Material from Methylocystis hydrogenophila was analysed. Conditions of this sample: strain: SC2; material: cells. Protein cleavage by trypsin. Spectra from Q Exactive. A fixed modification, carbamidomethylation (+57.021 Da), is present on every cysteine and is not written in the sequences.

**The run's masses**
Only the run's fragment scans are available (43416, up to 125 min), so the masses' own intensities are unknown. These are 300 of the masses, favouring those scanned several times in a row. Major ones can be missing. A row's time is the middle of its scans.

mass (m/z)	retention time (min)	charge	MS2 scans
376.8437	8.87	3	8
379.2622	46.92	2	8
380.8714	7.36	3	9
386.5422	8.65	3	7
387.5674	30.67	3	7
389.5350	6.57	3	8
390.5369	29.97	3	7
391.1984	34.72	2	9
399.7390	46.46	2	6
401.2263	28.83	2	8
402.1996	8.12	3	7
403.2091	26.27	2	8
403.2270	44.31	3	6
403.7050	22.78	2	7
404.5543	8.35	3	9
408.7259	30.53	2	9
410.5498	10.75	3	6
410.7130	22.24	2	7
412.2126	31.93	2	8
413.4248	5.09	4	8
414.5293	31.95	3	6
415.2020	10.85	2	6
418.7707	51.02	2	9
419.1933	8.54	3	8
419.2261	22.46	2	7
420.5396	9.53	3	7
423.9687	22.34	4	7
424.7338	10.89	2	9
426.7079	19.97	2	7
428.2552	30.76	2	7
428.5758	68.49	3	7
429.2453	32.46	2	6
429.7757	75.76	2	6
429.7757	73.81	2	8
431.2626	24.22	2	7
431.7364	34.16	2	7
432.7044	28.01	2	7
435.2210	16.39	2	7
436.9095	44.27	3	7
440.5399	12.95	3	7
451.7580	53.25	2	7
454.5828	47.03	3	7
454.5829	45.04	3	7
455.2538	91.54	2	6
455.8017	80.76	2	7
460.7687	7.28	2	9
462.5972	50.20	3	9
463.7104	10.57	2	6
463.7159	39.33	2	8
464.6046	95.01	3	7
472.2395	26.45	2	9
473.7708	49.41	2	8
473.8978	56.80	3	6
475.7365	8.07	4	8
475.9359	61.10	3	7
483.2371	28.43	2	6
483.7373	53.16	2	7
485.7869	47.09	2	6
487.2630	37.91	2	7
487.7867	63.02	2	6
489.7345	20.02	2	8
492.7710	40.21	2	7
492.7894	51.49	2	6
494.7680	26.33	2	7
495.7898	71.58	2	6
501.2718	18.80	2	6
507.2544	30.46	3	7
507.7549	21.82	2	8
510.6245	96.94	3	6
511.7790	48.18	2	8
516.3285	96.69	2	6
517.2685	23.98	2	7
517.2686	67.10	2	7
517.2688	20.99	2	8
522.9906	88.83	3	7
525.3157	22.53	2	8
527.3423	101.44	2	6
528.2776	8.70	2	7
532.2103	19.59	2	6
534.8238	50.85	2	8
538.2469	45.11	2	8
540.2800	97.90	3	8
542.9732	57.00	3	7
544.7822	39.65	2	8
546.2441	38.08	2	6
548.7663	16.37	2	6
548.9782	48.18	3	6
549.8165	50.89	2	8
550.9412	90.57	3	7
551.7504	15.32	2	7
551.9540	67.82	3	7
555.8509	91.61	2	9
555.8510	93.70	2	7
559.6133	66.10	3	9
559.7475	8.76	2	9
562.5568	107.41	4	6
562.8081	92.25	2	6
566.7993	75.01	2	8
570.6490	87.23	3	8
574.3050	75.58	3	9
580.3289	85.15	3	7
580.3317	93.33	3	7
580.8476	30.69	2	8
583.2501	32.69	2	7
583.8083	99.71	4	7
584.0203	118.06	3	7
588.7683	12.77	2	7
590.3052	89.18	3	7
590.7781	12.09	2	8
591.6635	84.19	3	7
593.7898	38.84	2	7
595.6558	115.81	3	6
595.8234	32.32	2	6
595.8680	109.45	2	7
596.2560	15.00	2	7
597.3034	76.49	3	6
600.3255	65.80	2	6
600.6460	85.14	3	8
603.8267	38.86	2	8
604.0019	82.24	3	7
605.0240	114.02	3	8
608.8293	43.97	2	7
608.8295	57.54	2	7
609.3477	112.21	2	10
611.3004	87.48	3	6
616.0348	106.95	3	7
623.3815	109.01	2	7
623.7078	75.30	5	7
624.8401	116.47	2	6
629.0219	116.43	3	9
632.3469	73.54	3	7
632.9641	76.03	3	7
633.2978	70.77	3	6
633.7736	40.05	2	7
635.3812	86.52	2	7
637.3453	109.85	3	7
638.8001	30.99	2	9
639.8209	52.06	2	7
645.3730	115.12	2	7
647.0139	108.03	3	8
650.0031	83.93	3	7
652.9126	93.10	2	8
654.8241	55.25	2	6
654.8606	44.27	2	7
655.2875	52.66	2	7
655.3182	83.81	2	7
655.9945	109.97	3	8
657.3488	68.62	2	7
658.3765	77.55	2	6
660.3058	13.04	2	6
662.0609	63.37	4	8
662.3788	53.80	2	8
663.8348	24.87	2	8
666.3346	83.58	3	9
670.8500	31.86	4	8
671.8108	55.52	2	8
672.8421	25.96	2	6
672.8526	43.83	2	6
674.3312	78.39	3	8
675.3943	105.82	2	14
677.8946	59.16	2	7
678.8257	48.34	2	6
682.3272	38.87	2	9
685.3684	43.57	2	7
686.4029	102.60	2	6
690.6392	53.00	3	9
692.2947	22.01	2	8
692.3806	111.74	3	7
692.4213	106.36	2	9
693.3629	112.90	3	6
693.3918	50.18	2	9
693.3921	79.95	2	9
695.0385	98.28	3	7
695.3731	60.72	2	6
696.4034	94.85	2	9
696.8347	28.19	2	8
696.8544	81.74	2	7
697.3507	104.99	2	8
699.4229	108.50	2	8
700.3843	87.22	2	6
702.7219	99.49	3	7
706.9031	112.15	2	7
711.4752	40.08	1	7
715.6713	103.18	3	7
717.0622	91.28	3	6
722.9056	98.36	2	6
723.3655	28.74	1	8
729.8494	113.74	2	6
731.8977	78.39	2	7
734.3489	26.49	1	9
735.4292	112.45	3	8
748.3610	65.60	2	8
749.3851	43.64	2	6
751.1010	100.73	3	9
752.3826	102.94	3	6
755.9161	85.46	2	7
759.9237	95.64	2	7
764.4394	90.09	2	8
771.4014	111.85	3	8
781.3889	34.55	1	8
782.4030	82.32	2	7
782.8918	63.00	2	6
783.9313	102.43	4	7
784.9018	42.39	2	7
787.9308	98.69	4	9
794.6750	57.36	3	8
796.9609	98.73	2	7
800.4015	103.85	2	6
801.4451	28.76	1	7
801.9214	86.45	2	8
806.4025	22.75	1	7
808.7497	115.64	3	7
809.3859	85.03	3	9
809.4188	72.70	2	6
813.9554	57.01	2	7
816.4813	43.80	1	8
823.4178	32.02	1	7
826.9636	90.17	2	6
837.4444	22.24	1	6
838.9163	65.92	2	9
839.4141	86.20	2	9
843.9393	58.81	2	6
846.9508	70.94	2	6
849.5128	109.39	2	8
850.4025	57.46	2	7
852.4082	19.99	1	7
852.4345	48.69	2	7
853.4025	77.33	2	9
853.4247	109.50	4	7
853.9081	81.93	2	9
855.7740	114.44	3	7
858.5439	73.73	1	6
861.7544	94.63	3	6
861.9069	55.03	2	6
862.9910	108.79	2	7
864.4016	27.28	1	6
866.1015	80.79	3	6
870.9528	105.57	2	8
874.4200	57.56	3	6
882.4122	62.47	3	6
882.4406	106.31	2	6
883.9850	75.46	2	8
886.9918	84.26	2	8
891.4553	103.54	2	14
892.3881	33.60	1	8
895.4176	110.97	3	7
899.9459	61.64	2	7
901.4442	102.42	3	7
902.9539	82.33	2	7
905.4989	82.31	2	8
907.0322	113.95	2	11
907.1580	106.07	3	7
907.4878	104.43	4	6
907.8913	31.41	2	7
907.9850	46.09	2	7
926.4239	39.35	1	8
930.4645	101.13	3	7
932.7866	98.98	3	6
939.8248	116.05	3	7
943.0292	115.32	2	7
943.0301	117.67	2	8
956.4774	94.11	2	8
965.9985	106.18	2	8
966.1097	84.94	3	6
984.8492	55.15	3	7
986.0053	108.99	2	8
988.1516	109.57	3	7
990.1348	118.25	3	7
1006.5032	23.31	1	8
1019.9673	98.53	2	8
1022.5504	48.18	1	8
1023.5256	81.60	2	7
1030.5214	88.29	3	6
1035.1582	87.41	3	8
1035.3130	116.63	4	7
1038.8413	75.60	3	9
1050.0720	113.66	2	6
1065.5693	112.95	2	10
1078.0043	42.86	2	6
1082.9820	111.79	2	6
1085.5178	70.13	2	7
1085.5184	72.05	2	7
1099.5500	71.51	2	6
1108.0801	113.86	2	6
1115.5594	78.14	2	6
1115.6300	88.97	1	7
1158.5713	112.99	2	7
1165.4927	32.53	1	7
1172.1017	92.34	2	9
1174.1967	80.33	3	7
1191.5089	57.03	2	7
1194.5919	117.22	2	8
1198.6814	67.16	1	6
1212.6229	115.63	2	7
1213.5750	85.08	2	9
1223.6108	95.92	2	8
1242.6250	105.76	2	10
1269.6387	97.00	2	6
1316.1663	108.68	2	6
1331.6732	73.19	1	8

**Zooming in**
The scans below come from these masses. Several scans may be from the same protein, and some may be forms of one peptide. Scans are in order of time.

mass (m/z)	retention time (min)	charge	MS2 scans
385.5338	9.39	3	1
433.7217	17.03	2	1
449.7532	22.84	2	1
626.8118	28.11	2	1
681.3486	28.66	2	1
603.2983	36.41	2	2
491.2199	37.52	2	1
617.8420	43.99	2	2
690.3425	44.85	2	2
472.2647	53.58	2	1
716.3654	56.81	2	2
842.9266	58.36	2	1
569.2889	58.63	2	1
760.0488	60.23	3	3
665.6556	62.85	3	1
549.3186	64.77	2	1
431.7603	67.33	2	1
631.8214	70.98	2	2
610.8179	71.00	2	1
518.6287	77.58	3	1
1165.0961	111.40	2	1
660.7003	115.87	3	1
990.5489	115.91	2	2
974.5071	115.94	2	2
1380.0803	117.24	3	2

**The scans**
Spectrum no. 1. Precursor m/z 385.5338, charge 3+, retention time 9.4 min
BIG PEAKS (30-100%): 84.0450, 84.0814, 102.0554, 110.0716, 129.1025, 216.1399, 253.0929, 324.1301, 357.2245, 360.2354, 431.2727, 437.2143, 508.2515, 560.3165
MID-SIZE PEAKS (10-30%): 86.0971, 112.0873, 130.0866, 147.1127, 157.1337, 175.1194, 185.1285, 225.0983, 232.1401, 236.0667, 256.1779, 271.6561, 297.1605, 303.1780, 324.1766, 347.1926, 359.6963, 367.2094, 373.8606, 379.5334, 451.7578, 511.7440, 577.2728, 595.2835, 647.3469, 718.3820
Leading candidate: DHALASEAGRK (confident, 99%)
Peaks accounted for: 84.0450 imm E-H2O; 84.0814 imm K-NH3; 86.0971 imm L/I; 102.0554 imm E; 110.0716 imm H; 112.0873 imm R-NH3; 129.1025 y1-H2O; 130.0866 y1-NH3; 147.1127 y1; 157.1337 AL-CO internal; 185.1285 AL internal; 216.1399 y4 2+; 225.0983 a2; 253.0929 b2; 271.6561 y5-H2O 2+; 324.1301 b3; 324.1766 y6 2+; 347.1926 y10 3+; 359.6963 y7 2+; 360.2354 y3; 379.5334 prec-H2O 3+; 431.2727 y4; 437.2143 b4; 451.7578 y9 2+; 508.2515 b5; 560.3165 y5; 577.2728 b6-H2O; 595.2835 b6; 647.3469 y6; 718.3820 y7

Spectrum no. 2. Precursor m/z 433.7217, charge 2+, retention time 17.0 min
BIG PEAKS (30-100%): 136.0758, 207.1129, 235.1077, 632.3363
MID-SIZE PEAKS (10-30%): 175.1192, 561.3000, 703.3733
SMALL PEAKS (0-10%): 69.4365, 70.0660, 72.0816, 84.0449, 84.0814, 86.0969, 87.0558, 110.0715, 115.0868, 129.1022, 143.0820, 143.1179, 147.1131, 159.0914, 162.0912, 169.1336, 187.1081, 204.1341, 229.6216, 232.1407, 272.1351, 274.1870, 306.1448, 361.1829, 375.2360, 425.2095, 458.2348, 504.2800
Leading candidate: YAAGETVR (confident, 99%)
Peaks accounted for: 72.0816 imm V; 84.0449 imm E-H2O; 115.0868 AA-CO internal; 136.0758 imm Y; 143.0820 AA internal; 175.1192 y1; 207.1129 a2; 235.1077 b2; 274.1870 y2; 306.1448 b3; 375.2360 y3; 425.2095 prec-NH3 2+; 504.2800 y4; 561.3000 y5; 632.3363 y6; 703.3733 y7

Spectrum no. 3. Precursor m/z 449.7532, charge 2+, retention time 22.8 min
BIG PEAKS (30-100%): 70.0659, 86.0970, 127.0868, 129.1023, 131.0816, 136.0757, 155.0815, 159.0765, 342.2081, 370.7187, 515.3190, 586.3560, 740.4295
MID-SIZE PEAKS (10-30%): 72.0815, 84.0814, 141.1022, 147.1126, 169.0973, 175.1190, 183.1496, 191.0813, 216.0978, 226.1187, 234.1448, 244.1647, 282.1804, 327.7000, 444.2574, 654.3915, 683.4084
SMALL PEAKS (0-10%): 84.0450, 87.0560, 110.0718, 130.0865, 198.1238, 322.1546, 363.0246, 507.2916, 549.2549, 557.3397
Leading candidate: SAGPAPAISK (confident, 99%)
Peaks accounted for: 70.0659 imm P; 84.0814 imm K-NH3; 86.0970 imm L/I; 127.0868 GP-CO internal; 129.1023 y1-H2O; 130.0865 y1-NH3; 131.0816 a2; 141.1022 PA-CO internal; 147.1126 y1; 155.0815 GP internal; 159.0765 b2; 169.0973 PA internal; 216.0978 b3; 226.1187 AGP internal; 234.1448 y2; 282.1804 PAI internal; 342.2081 y7 2+; 370.7187 y8 2+; 515.3190 y5; 586.3560 y6; 683.4084 y7; 740.4295 y8

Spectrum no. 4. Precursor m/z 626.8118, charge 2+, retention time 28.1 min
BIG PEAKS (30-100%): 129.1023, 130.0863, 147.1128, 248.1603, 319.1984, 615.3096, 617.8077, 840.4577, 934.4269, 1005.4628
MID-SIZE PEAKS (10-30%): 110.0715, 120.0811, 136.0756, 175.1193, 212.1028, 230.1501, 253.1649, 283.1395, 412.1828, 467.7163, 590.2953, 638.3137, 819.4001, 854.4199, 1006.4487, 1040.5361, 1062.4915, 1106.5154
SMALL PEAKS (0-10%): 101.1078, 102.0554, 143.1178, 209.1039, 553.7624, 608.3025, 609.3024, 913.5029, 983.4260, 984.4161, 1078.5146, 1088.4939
Leading candidate: LRETDFGDATK (confident, 99%)
Peaks accounted for: 101.1078 imm K; 102.0554 imm E; 120.0811 imm F; 129.1023 y1-H2O; 130.0863 y1-NH3; 147.1128 y1; 230.1501 y2-H2O; 248.1603 y2; 253.1649 b2-NH3; 319.1984 y3; 467.7163 b8 2+; 553.7624 b10 2+; 615.3096 b5; 617.8077 prec-H2O 2+; 638.3137 y6; 819.4001 b7; 934.4269 b8; 983.4260 y9; 1005.4628 b9; 1078.5146 a10; 1088.4939 b10-H2O; 1106.5154 b10

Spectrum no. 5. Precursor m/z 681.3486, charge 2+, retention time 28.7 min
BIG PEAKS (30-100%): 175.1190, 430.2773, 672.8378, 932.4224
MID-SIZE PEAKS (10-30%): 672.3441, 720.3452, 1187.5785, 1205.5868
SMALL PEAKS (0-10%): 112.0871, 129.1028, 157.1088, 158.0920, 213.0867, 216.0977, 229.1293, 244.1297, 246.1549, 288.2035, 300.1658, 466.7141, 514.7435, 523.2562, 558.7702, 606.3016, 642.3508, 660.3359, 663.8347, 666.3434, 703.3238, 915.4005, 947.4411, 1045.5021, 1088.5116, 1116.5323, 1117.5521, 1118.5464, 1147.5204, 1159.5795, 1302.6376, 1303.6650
Leading candidate: RSFSQNPDLAAR (confident, 99%)
Peaks accounted for: 112.0871 imm R-NH3; 157.1088 y1-H2O; 158.0920 y1-NH3; 175.1190 y1; 213.0867 PD internal; 216.0977 SQ internal; 229.1293 y2-NH3; 246.1549 y2; 300.1658 y3-NH3; 430.2773 y4; 466.7141 b8 2+; 514.7435 b9-NH3 2+; 523.2562 b9 2+; 558.7702 b10 2+; 606.3016 b5; 642.3508 y6; 672.3441 prec-H2O 2+; 672.8378 prec-NH3 2+; 703.3238 b6-NH3; 720.3452 b6; 915.4005 b8-NH3; 932.4224 b8; 1045.5021 b9; 1116.5323 b10; 1118.5464 y10; 1159.5795 a11; 1187.5785 b11; 1205.5868 y11

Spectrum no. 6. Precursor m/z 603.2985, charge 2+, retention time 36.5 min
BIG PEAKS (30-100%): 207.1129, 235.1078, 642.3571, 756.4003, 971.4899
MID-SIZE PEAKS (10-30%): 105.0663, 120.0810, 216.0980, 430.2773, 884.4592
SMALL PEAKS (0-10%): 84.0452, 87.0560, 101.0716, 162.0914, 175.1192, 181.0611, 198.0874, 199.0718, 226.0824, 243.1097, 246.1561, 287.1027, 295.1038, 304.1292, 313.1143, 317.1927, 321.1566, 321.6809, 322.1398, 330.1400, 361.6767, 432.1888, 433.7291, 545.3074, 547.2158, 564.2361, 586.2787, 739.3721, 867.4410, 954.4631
Against scan 5, this peptide measures about 156.10 Da lighter. The peaks in common include scan 5's y1, y2, y4 and y6. Shifted by that mass: that scan's b6 to 564.2361 (b5 here).
Leading candidate: SFSQNPDLAAR (confident, 99%)
Peaks accounted for: 84.0452 imm Q-NH3; 87.0560 imm N; 101.0716 imm Q; 120.0810 imm F; 175.1192 y1; 198.0874 SQ-H2O internal; 207.1129 a2; 216.0980 SQ internal; 235.1078 b2; 243.1097 QN internal; 246.1561 y2; 304.1292 b3-H2O; 317.1927 y3; 321.6809 y6 2+; 322.1398 b3; 330.1400 SQN internal; 430.2773 y4; 432.1888 b4-H2O; 433.7291 y8-H2O 2+; 545.3074 y5; 547.2158 b5-NH3; 564.2361 b5; 642.3571 y6; 739.3721 y7-NH3; 756.4003 y7; 884.4592 y8; 954.4631 y9-NH3; 971.4899 y9

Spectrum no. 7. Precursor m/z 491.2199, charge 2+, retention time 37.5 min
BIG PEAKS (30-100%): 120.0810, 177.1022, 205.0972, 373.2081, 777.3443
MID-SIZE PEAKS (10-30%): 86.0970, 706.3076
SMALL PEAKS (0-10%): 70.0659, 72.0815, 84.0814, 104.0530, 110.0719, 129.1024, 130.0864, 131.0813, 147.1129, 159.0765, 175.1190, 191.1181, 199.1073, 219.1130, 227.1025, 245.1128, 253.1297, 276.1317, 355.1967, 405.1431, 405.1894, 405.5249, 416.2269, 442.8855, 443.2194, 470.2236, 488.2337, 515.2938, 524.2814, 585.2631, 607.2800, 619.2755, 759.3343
Leading candidate: GFASMDPEK (confident, 99%)
Peaks accounted for: 70.0659 imm P; 84.0814 imm K-NH3; 104.0530 imm M; 120.0810 imm F; 129.1024 y1-H2O; 130.0864 y1-NH3; 131.0813 AS-CO internal; 147.1129 y1; 159.0765 AS internal; 177.1022 a2; 191.1181 FA-CO internal; 199.1073 PE-CO internal; 205.0972 b2; 219.1130 FA internal; 227.1025 PE internal; 276.1317 b3; 355.1967 y3-H2O; 373.2081 y3; 405.1431 ASMD internal; 470.2236 y4-H2O; 488.2337 y4; 619.2755 y5; 706.3076 y6; 759.3343 y7-H2O; 777.3443 y7

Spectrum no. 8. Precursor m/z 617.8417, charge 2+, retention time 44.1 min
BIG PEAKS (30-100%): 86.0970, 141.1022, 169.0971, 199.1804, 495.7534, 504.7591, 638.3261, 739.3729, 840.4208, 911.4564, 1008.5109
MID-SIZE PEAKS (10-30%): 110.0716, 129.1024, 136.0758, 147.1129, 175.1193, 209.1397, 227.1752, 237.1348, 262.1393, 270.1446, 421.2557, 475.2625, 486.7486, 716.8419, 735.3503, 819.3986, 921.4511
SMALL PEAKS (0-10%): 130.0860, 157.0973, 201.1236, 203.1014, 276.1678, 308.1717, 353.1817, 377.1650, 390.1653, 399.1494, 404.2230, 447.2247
Leading candidate: LIPATTYAQTR (confident, 99%)
Peaks accounted for: 86.0970 imm L/I; 136.0758 imm Y; 141.1022 PA-CO internal; 169.0971 PA internal; 175.1193 y1; 199.1804 a2; 203.1014 TT internal; 227.1752 b2; 270.1446 PAT internal; 276.1678 y2; 404.2230 y3; 447.2247 y8-H2O 2+; 475.2625 y4; 495.7534 y9-H2O 2+; 504.7591 y9 2+; 638.3261 y5; 739.3729 y6; 840.4208 y7; 911.4564 y8; 1008.5109 y9

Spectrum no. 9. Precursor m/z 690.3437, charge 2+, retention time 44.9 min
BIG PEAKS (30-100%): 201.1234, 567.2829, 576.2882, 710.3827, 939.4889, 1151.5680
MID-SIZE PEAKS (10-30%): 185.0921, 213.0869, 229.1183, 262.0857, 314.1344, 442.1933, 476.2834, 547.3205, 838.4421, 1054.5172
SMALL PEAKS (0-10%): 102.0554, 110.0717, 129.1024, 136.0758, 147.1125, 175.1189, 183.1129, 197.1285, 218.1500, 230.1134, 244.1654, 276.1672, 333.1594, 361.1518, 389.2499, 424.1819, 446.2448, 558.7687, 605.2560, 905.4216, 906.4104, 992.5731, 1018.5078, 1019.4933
Leading candidate: VEPDTQYASLTR (confident, 99%)
Peaks accounted for: 102.0554 imm E; 136.0758 imm Y; 175.1189 y1; 185.0921 PD-CO internal; 201.1234 a2; 213.0869 PD internal; 229.1183 b2; 230.1134 TQ internal; 276.1672 y2; 314.1344 PDT internal; 389.2499 y3; 442.1933 PDTQ internal; 476.2834 y4; 547.3205 y5; 567.2829 y10-H2O 2+; 576.2882 y10 2+; 605.2560 PDTQY internal; 710.3827 y6; 838.4421 y7; 939.4889 y8; 1054.5172 y9; 1151.5680 y10

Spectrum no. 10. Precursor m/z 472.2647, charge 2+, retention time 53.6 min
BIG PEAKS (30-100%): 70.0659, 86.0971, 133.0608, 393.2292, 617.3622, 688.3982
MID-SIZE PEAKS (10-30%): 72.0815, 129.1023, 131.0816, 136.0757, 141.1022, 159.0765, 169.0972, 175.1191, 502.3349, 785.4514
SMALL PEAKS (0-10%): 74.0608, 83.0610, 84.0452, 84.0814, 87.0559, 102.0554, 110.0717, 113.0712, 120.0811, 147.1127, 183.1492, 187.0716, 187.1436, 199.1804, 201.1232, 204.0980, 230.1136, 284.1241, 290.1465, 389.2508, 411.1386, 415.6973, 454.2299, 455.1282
Leading candidate: ASPADLLTR (confident, 99%)
Peaks accounted for: 70.0659 imm P; 74.0608 imm T; 86.0971 imm L/I; 131.0816 a2; 141.1022 PA-CO internal; 159.0765 b2; 169.0972 PA internal; 175.1191 y1; 187.0716 AD internal; 284.1241 PAD internal; 389.2508 y3; 393.2292 y7 2+; 502.3349 y4; 617.3622 y5; 688.3982 y6; 785.4514 y7

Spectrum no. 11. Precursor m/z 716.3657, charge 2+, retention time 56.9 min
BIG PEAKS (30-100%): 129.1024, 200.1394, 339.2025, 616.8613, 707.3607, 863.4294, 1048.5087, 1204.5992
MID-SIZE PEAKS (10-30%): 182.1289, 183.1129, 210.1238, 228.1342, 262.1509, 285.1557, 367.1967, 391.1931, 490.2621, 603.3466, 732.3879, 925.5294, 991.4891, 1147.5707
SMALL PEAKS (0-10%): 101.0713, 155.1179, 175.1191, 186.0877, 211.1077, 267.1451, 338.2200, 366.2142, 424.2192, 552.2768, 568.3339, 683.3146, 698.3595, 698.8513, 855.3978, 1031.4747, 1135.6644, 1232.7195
Leading candidate: QVGVGQMEIVESR (confident, 99%)
Peaks accounted for: 101.0713 a1; 175.1191 y1; 186.0877 GQ internal; 200.1394 a2; 210.1238 b2-H2O; 211.1077 b2-NH3; 228.1342 b2; 262.1509 y2; 267.1451 b3-H2O; 285.1557 b3; 366.2142 b4-H2O; 367.1967 b4-NH3; 391.1931 y3; 424.2192 b5-NH3; 490.2621 y4; 552.2768 b6-NH3; 603.3466 y5; 683.3146 b7-NH3; 707.3607 prec-H2O 2+; 732.3879 y6; 863.4294 y7; 991.4891 y8; 1031.4747 y9-NH3; 1048.5087 y9; 1147.5707 y10; 1204.5992 y11

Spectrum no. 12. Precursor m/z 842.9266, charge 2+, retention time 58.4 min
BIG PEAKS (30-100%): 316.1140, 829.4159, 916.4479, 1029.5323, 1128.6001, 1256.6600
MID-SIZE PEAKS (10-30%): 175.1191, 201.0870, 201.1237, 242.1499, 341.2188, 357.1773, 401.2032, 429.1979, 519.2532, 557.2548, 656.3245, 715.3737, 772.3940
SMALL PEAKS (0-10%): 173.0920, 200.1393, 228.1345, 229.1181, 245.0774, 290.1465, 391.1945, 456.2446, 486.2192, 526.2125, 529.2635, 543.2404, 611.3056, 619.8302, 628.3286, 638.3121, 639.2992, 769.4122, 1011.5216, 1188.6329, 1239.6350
Leading candidate: AEDIQVLSGGPVQTDR (confident, 99%)
Peaks accounted for: 173.0920 a2; 175.1191 y1; 200.1393 QV-CO internal; 201.0870 b2; 201.1237 LS internal; 228.1345 QV internal; 229.1181 DI internal; 242.1499 IQ internal; 245.0774 ED internal; 290.1465 y2; 316.1140 b3; 341.2188 IQV internal; 357.1773 DIQ internal; 391.1945 y3; 401.2032 a4; 429.1979 b4; 456.2446 DIQV internal; 486.2192 EDIQ internal; 519.2532 y4; 529.2635 a5; 557.2548 b5; 619.8302 y12-H2O 2+; 628.3286 a6; 638.3121 b6-H2O; 639.2992 b6-NH3; 656.3245 b6; 715.3737 y6; 769.4122 b7; 772.3940 y7; 829.4159 y8; 916.4479 y9; 1011.5216 y10-H2O; 1029.5323 y10; 1128.6001 y11; 1239.6350 y12-NH3; 1256.6600 y12

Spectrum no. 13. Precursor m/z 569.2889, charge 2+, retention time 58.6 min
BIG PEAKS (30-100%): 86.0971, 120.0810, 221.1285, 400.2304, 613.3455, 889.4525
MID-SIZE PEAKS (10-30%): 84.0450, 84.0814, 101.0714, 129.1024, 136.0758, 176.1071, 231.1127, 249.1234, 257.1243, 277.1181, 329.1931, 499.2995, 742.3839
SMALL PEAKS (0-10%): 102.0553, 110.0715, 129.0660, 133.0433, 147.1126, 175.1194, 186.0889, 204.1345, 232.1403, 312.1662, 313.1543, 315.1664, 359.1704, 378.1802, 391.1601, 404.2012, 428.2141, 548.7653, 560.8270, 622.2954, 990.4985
Leading candidate: FTFENVAPGR (confident, 99%)
Peaks accounted for: 84.0450 imm E-H2O; 102.0553 imm E; 120.0810 imm F; 175.1194 y1; 221.1285 a2; 231.1127 b2-H2O; 232.1403 y2; 249.1234 b2; 277.1181 FE internal; 312.1662 y3-NH3; 329.1931 y3; 378.1802 b3-H2O; 391.1601 FEN internal; 400.2304 y4; 499.2995 y5; 613.3455 y6; 742.3839 y7; 889.4525 y8; 990.4985 y9

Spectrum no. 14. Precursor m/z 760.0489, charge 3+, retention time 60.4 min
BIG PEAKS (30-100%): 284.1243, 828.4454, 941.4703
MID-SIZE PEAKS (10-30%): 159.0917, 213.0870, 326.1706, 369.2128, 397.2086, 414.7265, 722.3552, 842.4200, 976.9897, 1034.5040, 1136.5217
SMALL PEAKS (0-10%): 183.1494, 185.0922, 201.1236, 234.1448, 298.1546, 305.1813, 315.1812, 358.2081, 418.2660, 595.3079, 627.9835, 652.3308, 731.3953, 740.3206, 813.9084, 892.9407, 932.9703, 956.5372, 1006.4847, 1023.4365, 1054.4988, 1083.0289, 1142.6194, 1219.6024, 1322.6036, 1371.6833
Leading candidate: unassigned

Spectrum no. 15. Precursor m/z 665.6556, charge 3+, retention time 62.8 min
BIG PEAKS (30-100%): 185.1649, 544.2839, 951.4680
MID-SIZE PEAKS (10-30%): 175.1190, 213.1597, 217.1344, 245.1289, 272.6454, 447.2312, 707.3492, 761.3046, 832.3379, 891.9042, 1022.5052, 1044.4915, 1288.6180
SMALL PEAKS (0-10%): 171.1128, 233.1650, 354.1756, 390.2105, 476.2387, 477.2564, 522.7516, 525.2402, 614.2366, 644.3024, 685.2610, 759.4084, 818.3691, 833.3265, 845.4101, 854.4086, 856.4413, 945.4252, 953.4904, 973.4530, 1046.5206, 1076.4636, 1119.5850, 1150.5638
Leading candidate: VLFCSTHQAPFYPGTGGR (confident, 99%)
Peaks accounted for: 175.1190 y1; 185.1649 a2; 213.1597 b2; 217.1344 PF-CO internal; 245.1289 PF internal; 272.6454 y6 2+; 354.1756 y7 2+; 390.2105 y4; 447.2312 y5; 476.2387 y9 2+; 522.7516 b9 2+; 544.2839 y6; 707.3492 y7; 818.3691 y15 2+; 854.4086 y8; 891.9042 y16 2+; 951.4680 y9; 973.4530 b8; 1022.5052 y10; 1044.4915 b9; 1150.5638 y11; 1288.6180 b11

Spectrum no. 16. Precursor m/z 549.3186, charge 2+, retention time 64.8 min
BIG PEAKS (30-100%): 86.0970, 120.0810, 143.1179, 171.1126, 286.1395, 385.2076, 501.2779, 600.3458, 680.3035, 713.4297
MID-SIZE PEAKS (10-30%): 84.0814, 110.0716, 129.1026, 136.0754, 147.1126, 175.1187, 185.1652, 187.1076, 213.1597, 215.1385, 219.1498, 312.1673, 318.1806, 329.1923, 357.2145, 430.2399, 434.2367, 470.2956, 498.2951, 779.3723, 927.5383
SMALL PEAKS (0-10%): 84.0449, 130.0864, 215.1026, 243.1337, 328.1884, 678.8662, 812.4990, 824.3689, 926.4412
Leading candidate: GLDVLVATPGR (confident, 99%)
Peaks accounted for: 86.0970 imm L/I; 143.1179 a2; 171.1126 b2; 175.1187 y1; 185.1652 VL-CO internal; 187.1076 DV-CO internal; 213.1597 VL internal; 215.1026 DV internal; 286.1395 b3; 312.1673 y3-NH3; 328.1884 LDV internal; 329.1923 y3; 357.2145 y7 2+; 385.2076 b4; 430.2399 y4; 470.2956 a5; 498.2951 b5; 501.2779 y5; 600.3458 y6; 713.4297 y7; 812.4990 y8

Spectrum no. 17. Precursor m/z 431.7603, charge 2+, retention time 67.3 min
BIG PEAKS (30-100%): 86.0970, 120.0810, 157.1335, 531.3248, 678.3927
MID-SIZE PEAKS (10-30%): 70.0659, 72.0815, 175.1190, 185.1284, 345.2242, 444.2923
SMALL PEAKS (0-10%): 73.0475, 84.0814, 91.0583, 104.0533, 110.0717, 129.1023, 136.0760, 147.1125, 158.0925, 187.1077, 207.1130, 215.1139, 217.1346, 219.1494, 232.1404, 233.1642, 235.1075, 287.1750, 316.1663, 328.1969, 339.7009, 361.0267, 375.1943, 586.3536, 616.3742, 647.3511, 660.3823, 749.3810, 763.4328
Leading candidate: AIFSVIGR (confident, 99%)
Peaks accounted for: 72.0815 imm V; 86.0970 imm L/I; 120.0810 imm F; 157.1335 a2; 158.0925 y1-NH3; 175.1190 y1; 185.1284 b2; 187.1077 SV internal; 207.1130 FS-CO internal; 215.1139 y2-NH3; 232.1404 y2; 235.1075 FS internal; 328.1969 y3-NH3; 339.7009 y6 2+; 345.2242 y3; 444.2923 y4; 531.3248 y5; 660.3823 y6-H2O; 678.3927 y6

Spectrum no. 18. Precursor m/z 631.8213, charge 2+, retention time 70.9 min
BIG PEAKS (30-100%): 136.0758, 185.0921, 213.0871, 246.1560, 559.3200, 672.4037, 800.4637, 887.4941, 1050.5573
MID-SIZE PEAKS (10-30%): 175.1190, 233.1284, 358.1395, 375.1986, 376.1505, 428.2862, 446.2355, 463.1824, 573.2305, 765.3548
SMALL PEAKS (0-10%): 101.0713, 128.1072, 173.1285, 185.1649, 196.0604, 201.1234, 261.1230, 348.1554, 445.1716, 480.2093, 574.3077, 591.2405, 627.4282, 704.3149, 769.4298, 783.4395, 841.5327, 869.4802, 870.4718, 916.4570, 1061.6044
Leading candidate: no reliable match

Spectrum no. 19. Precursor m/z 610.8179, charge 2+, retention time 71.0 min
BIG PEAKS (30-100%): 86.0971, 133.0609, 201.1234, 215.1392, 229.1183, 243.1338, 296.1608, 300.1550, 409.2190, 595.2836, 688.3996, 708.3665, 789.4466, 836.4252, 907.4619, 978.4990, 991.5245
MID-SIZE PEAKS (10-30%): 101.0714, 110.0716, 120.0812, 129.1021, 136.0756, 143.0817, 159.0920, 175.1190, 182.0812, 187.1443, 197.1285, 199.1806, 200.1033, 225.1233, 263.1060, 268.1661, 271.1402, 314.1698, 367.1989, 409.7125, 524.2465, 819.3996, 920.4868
Leading candidate: ELAAQIADSFR (confident, 99%)
Peaks accounted for: 86.0971 imm L/I; 101.0714 imm Q; 120.0812 imm F; 143.0817 AA internal; 175.1190 y1; 200.1033 AQ internal; 215.1392 a2; 225.1233 b2-H2O; 243.1338 b2; 271.1402 AAQ internal; 296.1608 b3-H2O; 300.1550 IAD internal; 314.1698 b3; 367.1989 b4-H2O; 409.2190 y3; 409.7125 y7-H2O 2+; 524.2465 y4; 595.2836 y5; 708.3665 y6; 819.3996 y7-NH3; 836.4252 y7; 907.4619 y8; 978.4990 y9

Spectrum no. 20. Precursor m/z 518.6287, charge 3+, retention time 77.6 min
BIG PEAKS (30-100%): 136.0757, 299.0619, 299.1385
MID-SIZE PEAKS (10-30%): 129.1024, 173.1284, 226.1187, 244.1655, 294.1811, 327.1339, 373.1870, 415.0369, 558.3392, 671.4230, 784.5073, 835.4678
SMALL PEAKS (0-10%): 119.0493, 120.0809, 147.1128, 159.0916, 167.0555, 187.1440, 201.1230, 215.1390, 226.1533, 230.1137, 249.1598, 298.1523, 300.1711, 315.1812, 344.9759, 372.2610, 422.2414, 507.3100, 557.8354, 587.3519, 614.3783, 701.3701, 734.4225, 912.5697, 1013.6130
Leading candidate: YYLTTQLIWKPK (confident, 99%)
Peaks accounted for: 129.1024 y1-H2O; 136.0757 imm Y; 147.1128 y1; 159.0916 imm W; 187.1440 LT-CO internal; 215.1390 LT internal; 226.1533 y2-H2O; 230.1137 TQ internal; 244.1655 y2; 299.1385 a2; 300.1711 IW internal; 315.1812 WK internal; 327.1339 b2; 372.2610 y3; 507.3100 y8 2+; 557.8354 y9 2+; 558.3392 y4; 614.3783 y10 2+; 671.4230 y5; 784.5073 y6; 912.5697 y7; 1013.6130 y8

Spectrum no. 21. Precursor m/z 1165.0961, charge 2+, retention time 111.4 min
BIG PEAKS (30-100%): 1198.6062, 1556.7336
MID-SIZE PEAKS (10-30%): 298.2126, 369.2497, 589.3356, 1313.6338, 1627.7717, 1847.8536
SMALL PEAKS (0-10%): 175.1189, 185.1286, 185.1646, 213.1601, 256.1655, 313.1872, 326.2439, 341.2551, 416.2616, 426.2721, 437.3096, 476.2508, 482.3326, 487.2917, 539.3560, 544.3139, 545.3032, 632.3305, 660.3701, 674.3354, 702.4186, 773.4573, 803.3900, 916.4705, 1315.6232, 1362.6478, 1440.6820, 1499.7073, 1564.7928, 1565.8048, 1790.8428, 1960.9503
Leading candidate: ALLALGYAGWDPGQLEEEIQR (confident, 99%)
Peaks accounted for: 175.1189 y1; 185.1286 b2; 298.2126 b3; 341.2551 a4; 369.2497 b4; 416.2616 y3; 482.3326 b5; 539.3560 b6; 545.3032 y4; 702.4186 b7; 773.4573 b8; 803.3900 y6; 916.4705 y7; 1198.6062 y10; 1313.6338 y11; 1499.7073 y12; 1556.7336 y13; 1627.7717 y14; 1790.8428 y15; 1847.8536 y16; 1960.9503 y17

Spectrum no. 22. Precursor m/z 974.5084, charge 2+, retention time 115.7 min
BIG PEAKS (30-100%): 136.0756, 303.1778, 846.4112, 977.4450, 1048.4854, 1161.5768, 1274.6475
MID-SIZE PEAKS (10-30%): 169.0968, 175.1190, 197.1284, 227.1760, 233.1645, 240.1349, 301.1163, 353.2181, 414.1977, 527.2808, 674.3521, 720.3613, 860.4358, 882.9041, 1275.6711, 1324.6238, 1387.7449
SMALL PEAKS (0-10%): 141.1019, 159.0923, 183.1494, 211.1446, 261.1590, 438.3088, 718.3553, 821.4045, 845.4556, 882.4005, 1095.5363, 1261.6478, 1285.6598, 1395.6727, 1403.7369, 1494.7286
Leading candidate: FLDGQLLIAMPSMLDQR (confident, 99%)
Peaks accounted for: 175.1190 y1; 227.1760 LL internal; 233.1645 a2; 261.1590 b2; 301.1163 DGQ internal; 303.1778 y2; 414.1977 LDGQ internal; 674.3521 b6; 846.4112 y7; 977.4450 y8; 1048.4854 y9; 1161.5768 y10; 1274.6475 y11; 1387.7449 y12

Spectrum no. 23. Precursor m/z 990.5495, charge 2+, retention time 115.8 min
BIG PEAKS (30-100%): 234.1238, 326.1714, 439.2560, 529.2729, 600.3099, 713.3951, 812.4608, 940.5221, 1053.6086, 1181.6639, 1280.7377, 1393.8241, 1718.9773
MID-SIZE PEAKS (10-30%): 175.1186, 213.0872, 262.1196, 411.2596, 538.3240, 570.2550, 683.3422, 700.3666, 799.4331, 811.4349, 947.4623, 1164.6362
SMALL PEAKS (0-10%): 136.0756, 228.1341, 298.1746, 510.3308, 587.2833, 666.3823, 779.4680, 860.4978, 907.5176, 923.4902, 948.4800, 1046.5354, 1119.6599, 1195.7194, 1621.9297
Leading candidate: NFPDLLVQLQVIAPQER (confident, 99%)
Peaks accounted for: 175.1186 y1; 213.0872 PD internal; 228.1341 VQ internal; 234.1238 a2; 262.1196 b2; 326.1714 PDL internal; 439.2560 PDLL internal; 529.2729 y4; 538.3240 PDLLV internal; 570.2550 b5-NH3; 587.2833 b5; 600.3099 y5; 666.3823 PDLLVQ internal; 683.3422 b6-NH3; 700.3666 b6; 713.3951 y6; 799.4331 b7; 812.4608 y7; 923.4902 y8-NH3; 940.5221 y8; 1053.6086 y9; 1164.6362 y10-NH3; 1181.6639 y10; 1280.7377 y11; 1393.8241 y12; 1621.9297 y14; 1718.9773 y15

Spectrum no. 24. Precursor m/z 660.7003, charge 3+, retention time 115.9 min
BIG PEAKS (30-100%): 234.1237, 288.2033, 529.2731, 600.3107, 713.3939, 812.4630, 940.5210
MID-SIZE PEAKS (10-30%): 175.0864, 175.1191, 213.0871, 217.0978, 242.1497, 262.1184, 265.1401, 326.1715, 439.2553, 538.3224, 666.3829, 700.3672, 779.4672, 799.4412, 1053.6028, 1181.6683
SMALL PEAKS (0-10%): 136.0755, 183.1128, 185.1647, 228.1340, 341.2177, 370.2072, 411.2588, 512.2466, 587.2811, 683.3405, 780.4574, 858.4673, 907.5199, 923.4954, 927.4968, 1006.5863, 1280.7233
The same neutral mass as scan 23, at another charge and at about the same time. Recurring here: that scan's y4, y5, y6, y7, y8, y9, y10 and y11.
Leading candidate: NFPDLLVQLQVIAPQER (confident, 99%)
Peaks accounted for: 175.1191 y1; 213.0871 PD internal; 228.1340 VQ internal; 234.1237 a2; 242.1497 QL internal; 262.1184 b2; 265.1401 y4 2+; 326.1715 PDL internal; 341.2177 LVQ internal; 370.2072 QLQ internal; 439.2553 PDLL internal; 512.2466 y4-NH3; 529.2731 y4; 538.3224 PDLLV internal; 587.2811 b5; 600.3107 y5; 666.3829 PDLLVQ internal; 683.3405 b6-NH3; 700.3672 b6; 713.3939 y6; 799.4412 b7; 812.4630 y7; 923.4954 y8-NH3; 927.4968 b8; 940.5210 y8; 1053.6028 y9; 1181.6683 y10; 1280.7233 y11

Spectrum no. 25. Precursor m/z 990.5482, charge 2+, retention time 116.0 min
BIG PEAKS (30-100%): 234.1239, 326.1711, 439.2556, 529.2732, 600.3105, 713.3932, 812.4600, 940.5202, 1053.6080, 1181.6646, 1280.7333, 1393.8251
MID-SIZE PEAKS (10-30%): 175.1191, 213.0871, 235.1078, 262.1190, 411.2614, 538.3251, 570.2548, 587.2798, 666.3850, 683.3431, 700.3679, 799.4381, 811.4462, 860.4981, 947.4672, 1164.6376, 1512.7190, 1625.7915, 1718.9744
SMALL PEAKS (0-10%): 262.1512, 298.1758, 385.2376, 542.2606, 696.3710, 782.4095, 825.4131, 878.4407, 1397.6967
Same precursor as scan 23 and at about the same time. Recurring here: scan 23's y6, y7, y8, y9, y10, y11, y12 and y15.
Leading candidate: NFPDLLVQLQVIAPQER (confident, 99%)
Peaks accounted for: 175.1191 y1; 213.0871 PD internal; 234.1239 a2; 262.1190 b2; 326.1711 PDL internal; 439.2556 PDLL internal; 529.2732 y4; 538.3251 PDLLV internal; 570.2548 b5-NH3; 587.2798 b5; 600.3105 y5; 666.3850 PDLLVQ internal; 683.3431 b6-NH3; 696.3710 y6-NH3; 700.3679 b6; 713.3932 y6; 782.4095 b7-NH3; 799.4381 b7; 812.4600 y7; 940.5202 y8; 1053.6080 y9; 1164.6376 y10-NH3; 1181.6646 y10; 1280.7333 y11; 1393.8251 y12; 1718.9744 y15

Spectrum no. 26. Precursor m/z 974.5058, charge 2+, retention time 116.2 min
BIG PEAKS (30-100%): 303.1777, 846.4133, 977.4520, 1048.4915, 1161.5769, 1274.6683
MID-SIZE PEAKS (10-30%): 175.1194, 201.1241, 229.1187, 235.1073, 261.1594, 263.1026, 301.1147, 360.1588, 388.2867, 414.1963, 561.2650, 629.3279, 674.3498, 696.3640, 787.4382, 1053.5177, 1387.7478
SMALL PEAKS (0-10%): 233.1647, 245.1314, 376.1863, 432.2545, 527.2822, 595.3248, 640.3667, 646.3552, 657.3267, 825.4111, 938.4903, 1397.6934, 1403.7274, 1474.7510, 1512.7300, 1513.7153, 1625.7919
The same precursor as scan 22 and at about the same time. Recurring here: scan 22's y1, y2, y7, y8, y9, y10, y11 and y12.
Leading candidate: FLDGQLLIAMPSMLDQR (confident, 99%)
Peaks accounted for: 175.1194 y1; 201.1241 LD-CO internal; 229.1187 LD internal; 233.1647 a2; 245.1314 ML internal; 261.1594 b2; 301.1147 DGQ internal; 303.1777 y2; 360.1588 MLD internal; 376.1863 b3; 414.1963 LDGQ internal; 561.2650 b5; 646.3552 a6; 657.3267 b6-NH3; 674.3498 b6; 787.4382 b7; 846.4133 y7; 977.4520 y8; 1048.4915 y9; 1161.5769 y10; 1274.6683 y11; 1387.7478 y12

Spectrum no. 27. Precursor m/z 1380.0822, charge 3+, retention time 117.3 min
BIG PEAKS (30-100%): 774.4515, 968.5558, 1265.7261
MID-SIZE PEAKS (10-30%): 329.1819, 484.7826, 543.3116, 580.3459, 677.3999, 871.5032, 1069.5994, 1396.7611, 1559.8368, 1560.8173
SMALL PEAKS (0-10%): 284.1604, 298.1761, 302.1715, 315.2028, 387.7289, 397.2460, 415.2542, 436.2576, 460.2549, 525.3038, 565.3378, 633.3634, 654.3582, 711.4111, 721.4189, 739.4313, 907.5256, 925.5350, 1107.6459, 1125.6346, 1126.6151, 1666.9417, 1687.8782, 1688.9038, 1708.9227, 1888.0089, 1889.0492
Leading candidate: none found

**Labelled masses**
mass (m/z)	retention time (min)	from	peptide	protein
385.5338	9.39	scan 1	DHALASEAGRK	General stress protein (A0A3G8M9A6)
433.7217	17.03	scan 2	YAAGETVR	Carboxypeptidase regulatory-like domain-containing protein (A0A3G8M189)
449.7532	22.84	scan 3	SAGPAPAISK	Glycoside hydrolase family 2 (A0ABX6ELP5)
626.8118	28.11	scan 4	LRETDFGDATK	Histone deacetylase family protein (A0A3G8M9K0)
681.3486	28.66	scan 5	RSFSQNPDLAAR	General stress protein (A0A3G8M9A6)
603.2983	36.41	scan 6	SFSQNPDLAAR	General stress protein (A0A3G8M9A6)
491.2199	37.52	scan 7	GFASMDPEK	General stress protein (A0A3G8M9A6)
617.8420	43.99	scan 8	LIPATTYAQTR	Carboxypeptidase regulatory-like domain-containing protein (A0A3G8M189)
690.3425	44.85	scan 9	VEPDTQYASLTR	Carboxypeptidase regulatory-like domain-containing protein (A0A3G8M189)
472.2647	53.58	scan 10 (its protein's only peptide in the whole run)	ASPADLLTR	Uncharacterized protein (A0ABX6ERK1) (rests on one peptide)
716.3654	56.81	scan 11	QVGVGQMEIVESR	SRPBCC family protein (A0ABX6EME7)
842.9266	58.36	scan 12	AEDIQVLSGGPVQTDR	UPF0301 protein F7D13_14170 (A0ABX6EL57)
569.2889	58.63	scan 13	FTFENVAPGR	Carboxypeptidase regulatory-like domain-containing protein (A0A3G8M189)
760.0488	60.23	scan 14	no label	-
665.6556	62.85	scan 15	VLFCSTHQAPFYPGTGGR	Histone deacetylase family protein (A0A3G8M9K0)
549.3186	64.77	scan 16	GLDVLVATPGR	DEAD-box ATP-dependent RNA helicase RhpA (A0A9W6GUK6)
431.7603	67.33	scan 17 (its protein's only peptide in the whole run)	AIFSVIGR	N-acetyltransferase (A0A3G8M1E3) (rests on one peptide)
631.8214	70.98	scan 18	no label	-
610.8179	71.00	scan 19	ELAAQIADSFR	DEAD-box ATP-dependent RNA helicase RhpA (A0A9W6GUK6)
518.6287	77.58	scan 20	YYLTTQLIWKPK	Carboxypeptidase regulatory-like domain-containing protein (A0A3G8M189)
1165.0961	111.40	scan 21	ALLALGYAGWDPGQLEEEIQR	UPF0301 protein F7D13_14170 (A0ABX6EL57)
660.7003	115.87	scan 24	NFPDLLVQLQVIAPQER	UPF0301 protein F7D13_14170 (A0ABX6EL57)
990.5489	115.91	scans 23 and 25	NFPDLLVQLQVIAPQER	UPF0301 protein F7D13_14170 (A0ABX6EL57)
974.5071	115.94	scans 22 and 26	FLDGQLLIAMPSMLDQR	UPF0301 protein F7D13_14170 (A0ABX6EL57)
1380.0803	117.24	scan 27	no label	-

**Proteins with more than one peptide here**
- Scans 1, 5, 6 and 7: 4 peptides of General stress protein (EHO51_14410, A0A3G8M9A6, Methylocystis rosea). These scans cover residues 10-18, 35-46 and 65-75 of its 92 residues.
- Scans 2, 8, 9, 13 and 20: 5 peptides of Carboxypeptidase regulatory-like domain-containing protein (EHO51_02425, A0A3G8M189, Methylocystis rosea). These scans cover residues 63-81, 100-111 and 121-142 of its 173 residues.
- Scans 4 and 15: 2 peptides of Histone deacetylase family protein (EHO51_02700, A0A3G8M9K0, Methylocystis rosea). These scans cover residues 164-181 and 243-253 of its 300 residues.
- Scans 12, 21, 22, 23, 24, 25 and 26: 4 peptides of UPF0301 protein F7D13_14170 (F7D13_14170, A0ABX6EL57, Methylocystis rosea). These scans cover residues 27-43, 72-88, 95-110 and 153-173 of its 216 residues.
- Scans 16 and 19: 2 peptides of DEAD-box ATP-dependent RNA helicase RhpA (LMG27198_22050, A0A9W6GUK6, Methylocystis echinoides). These scans cover residues 86-96 and 125-135 of its 448 residues.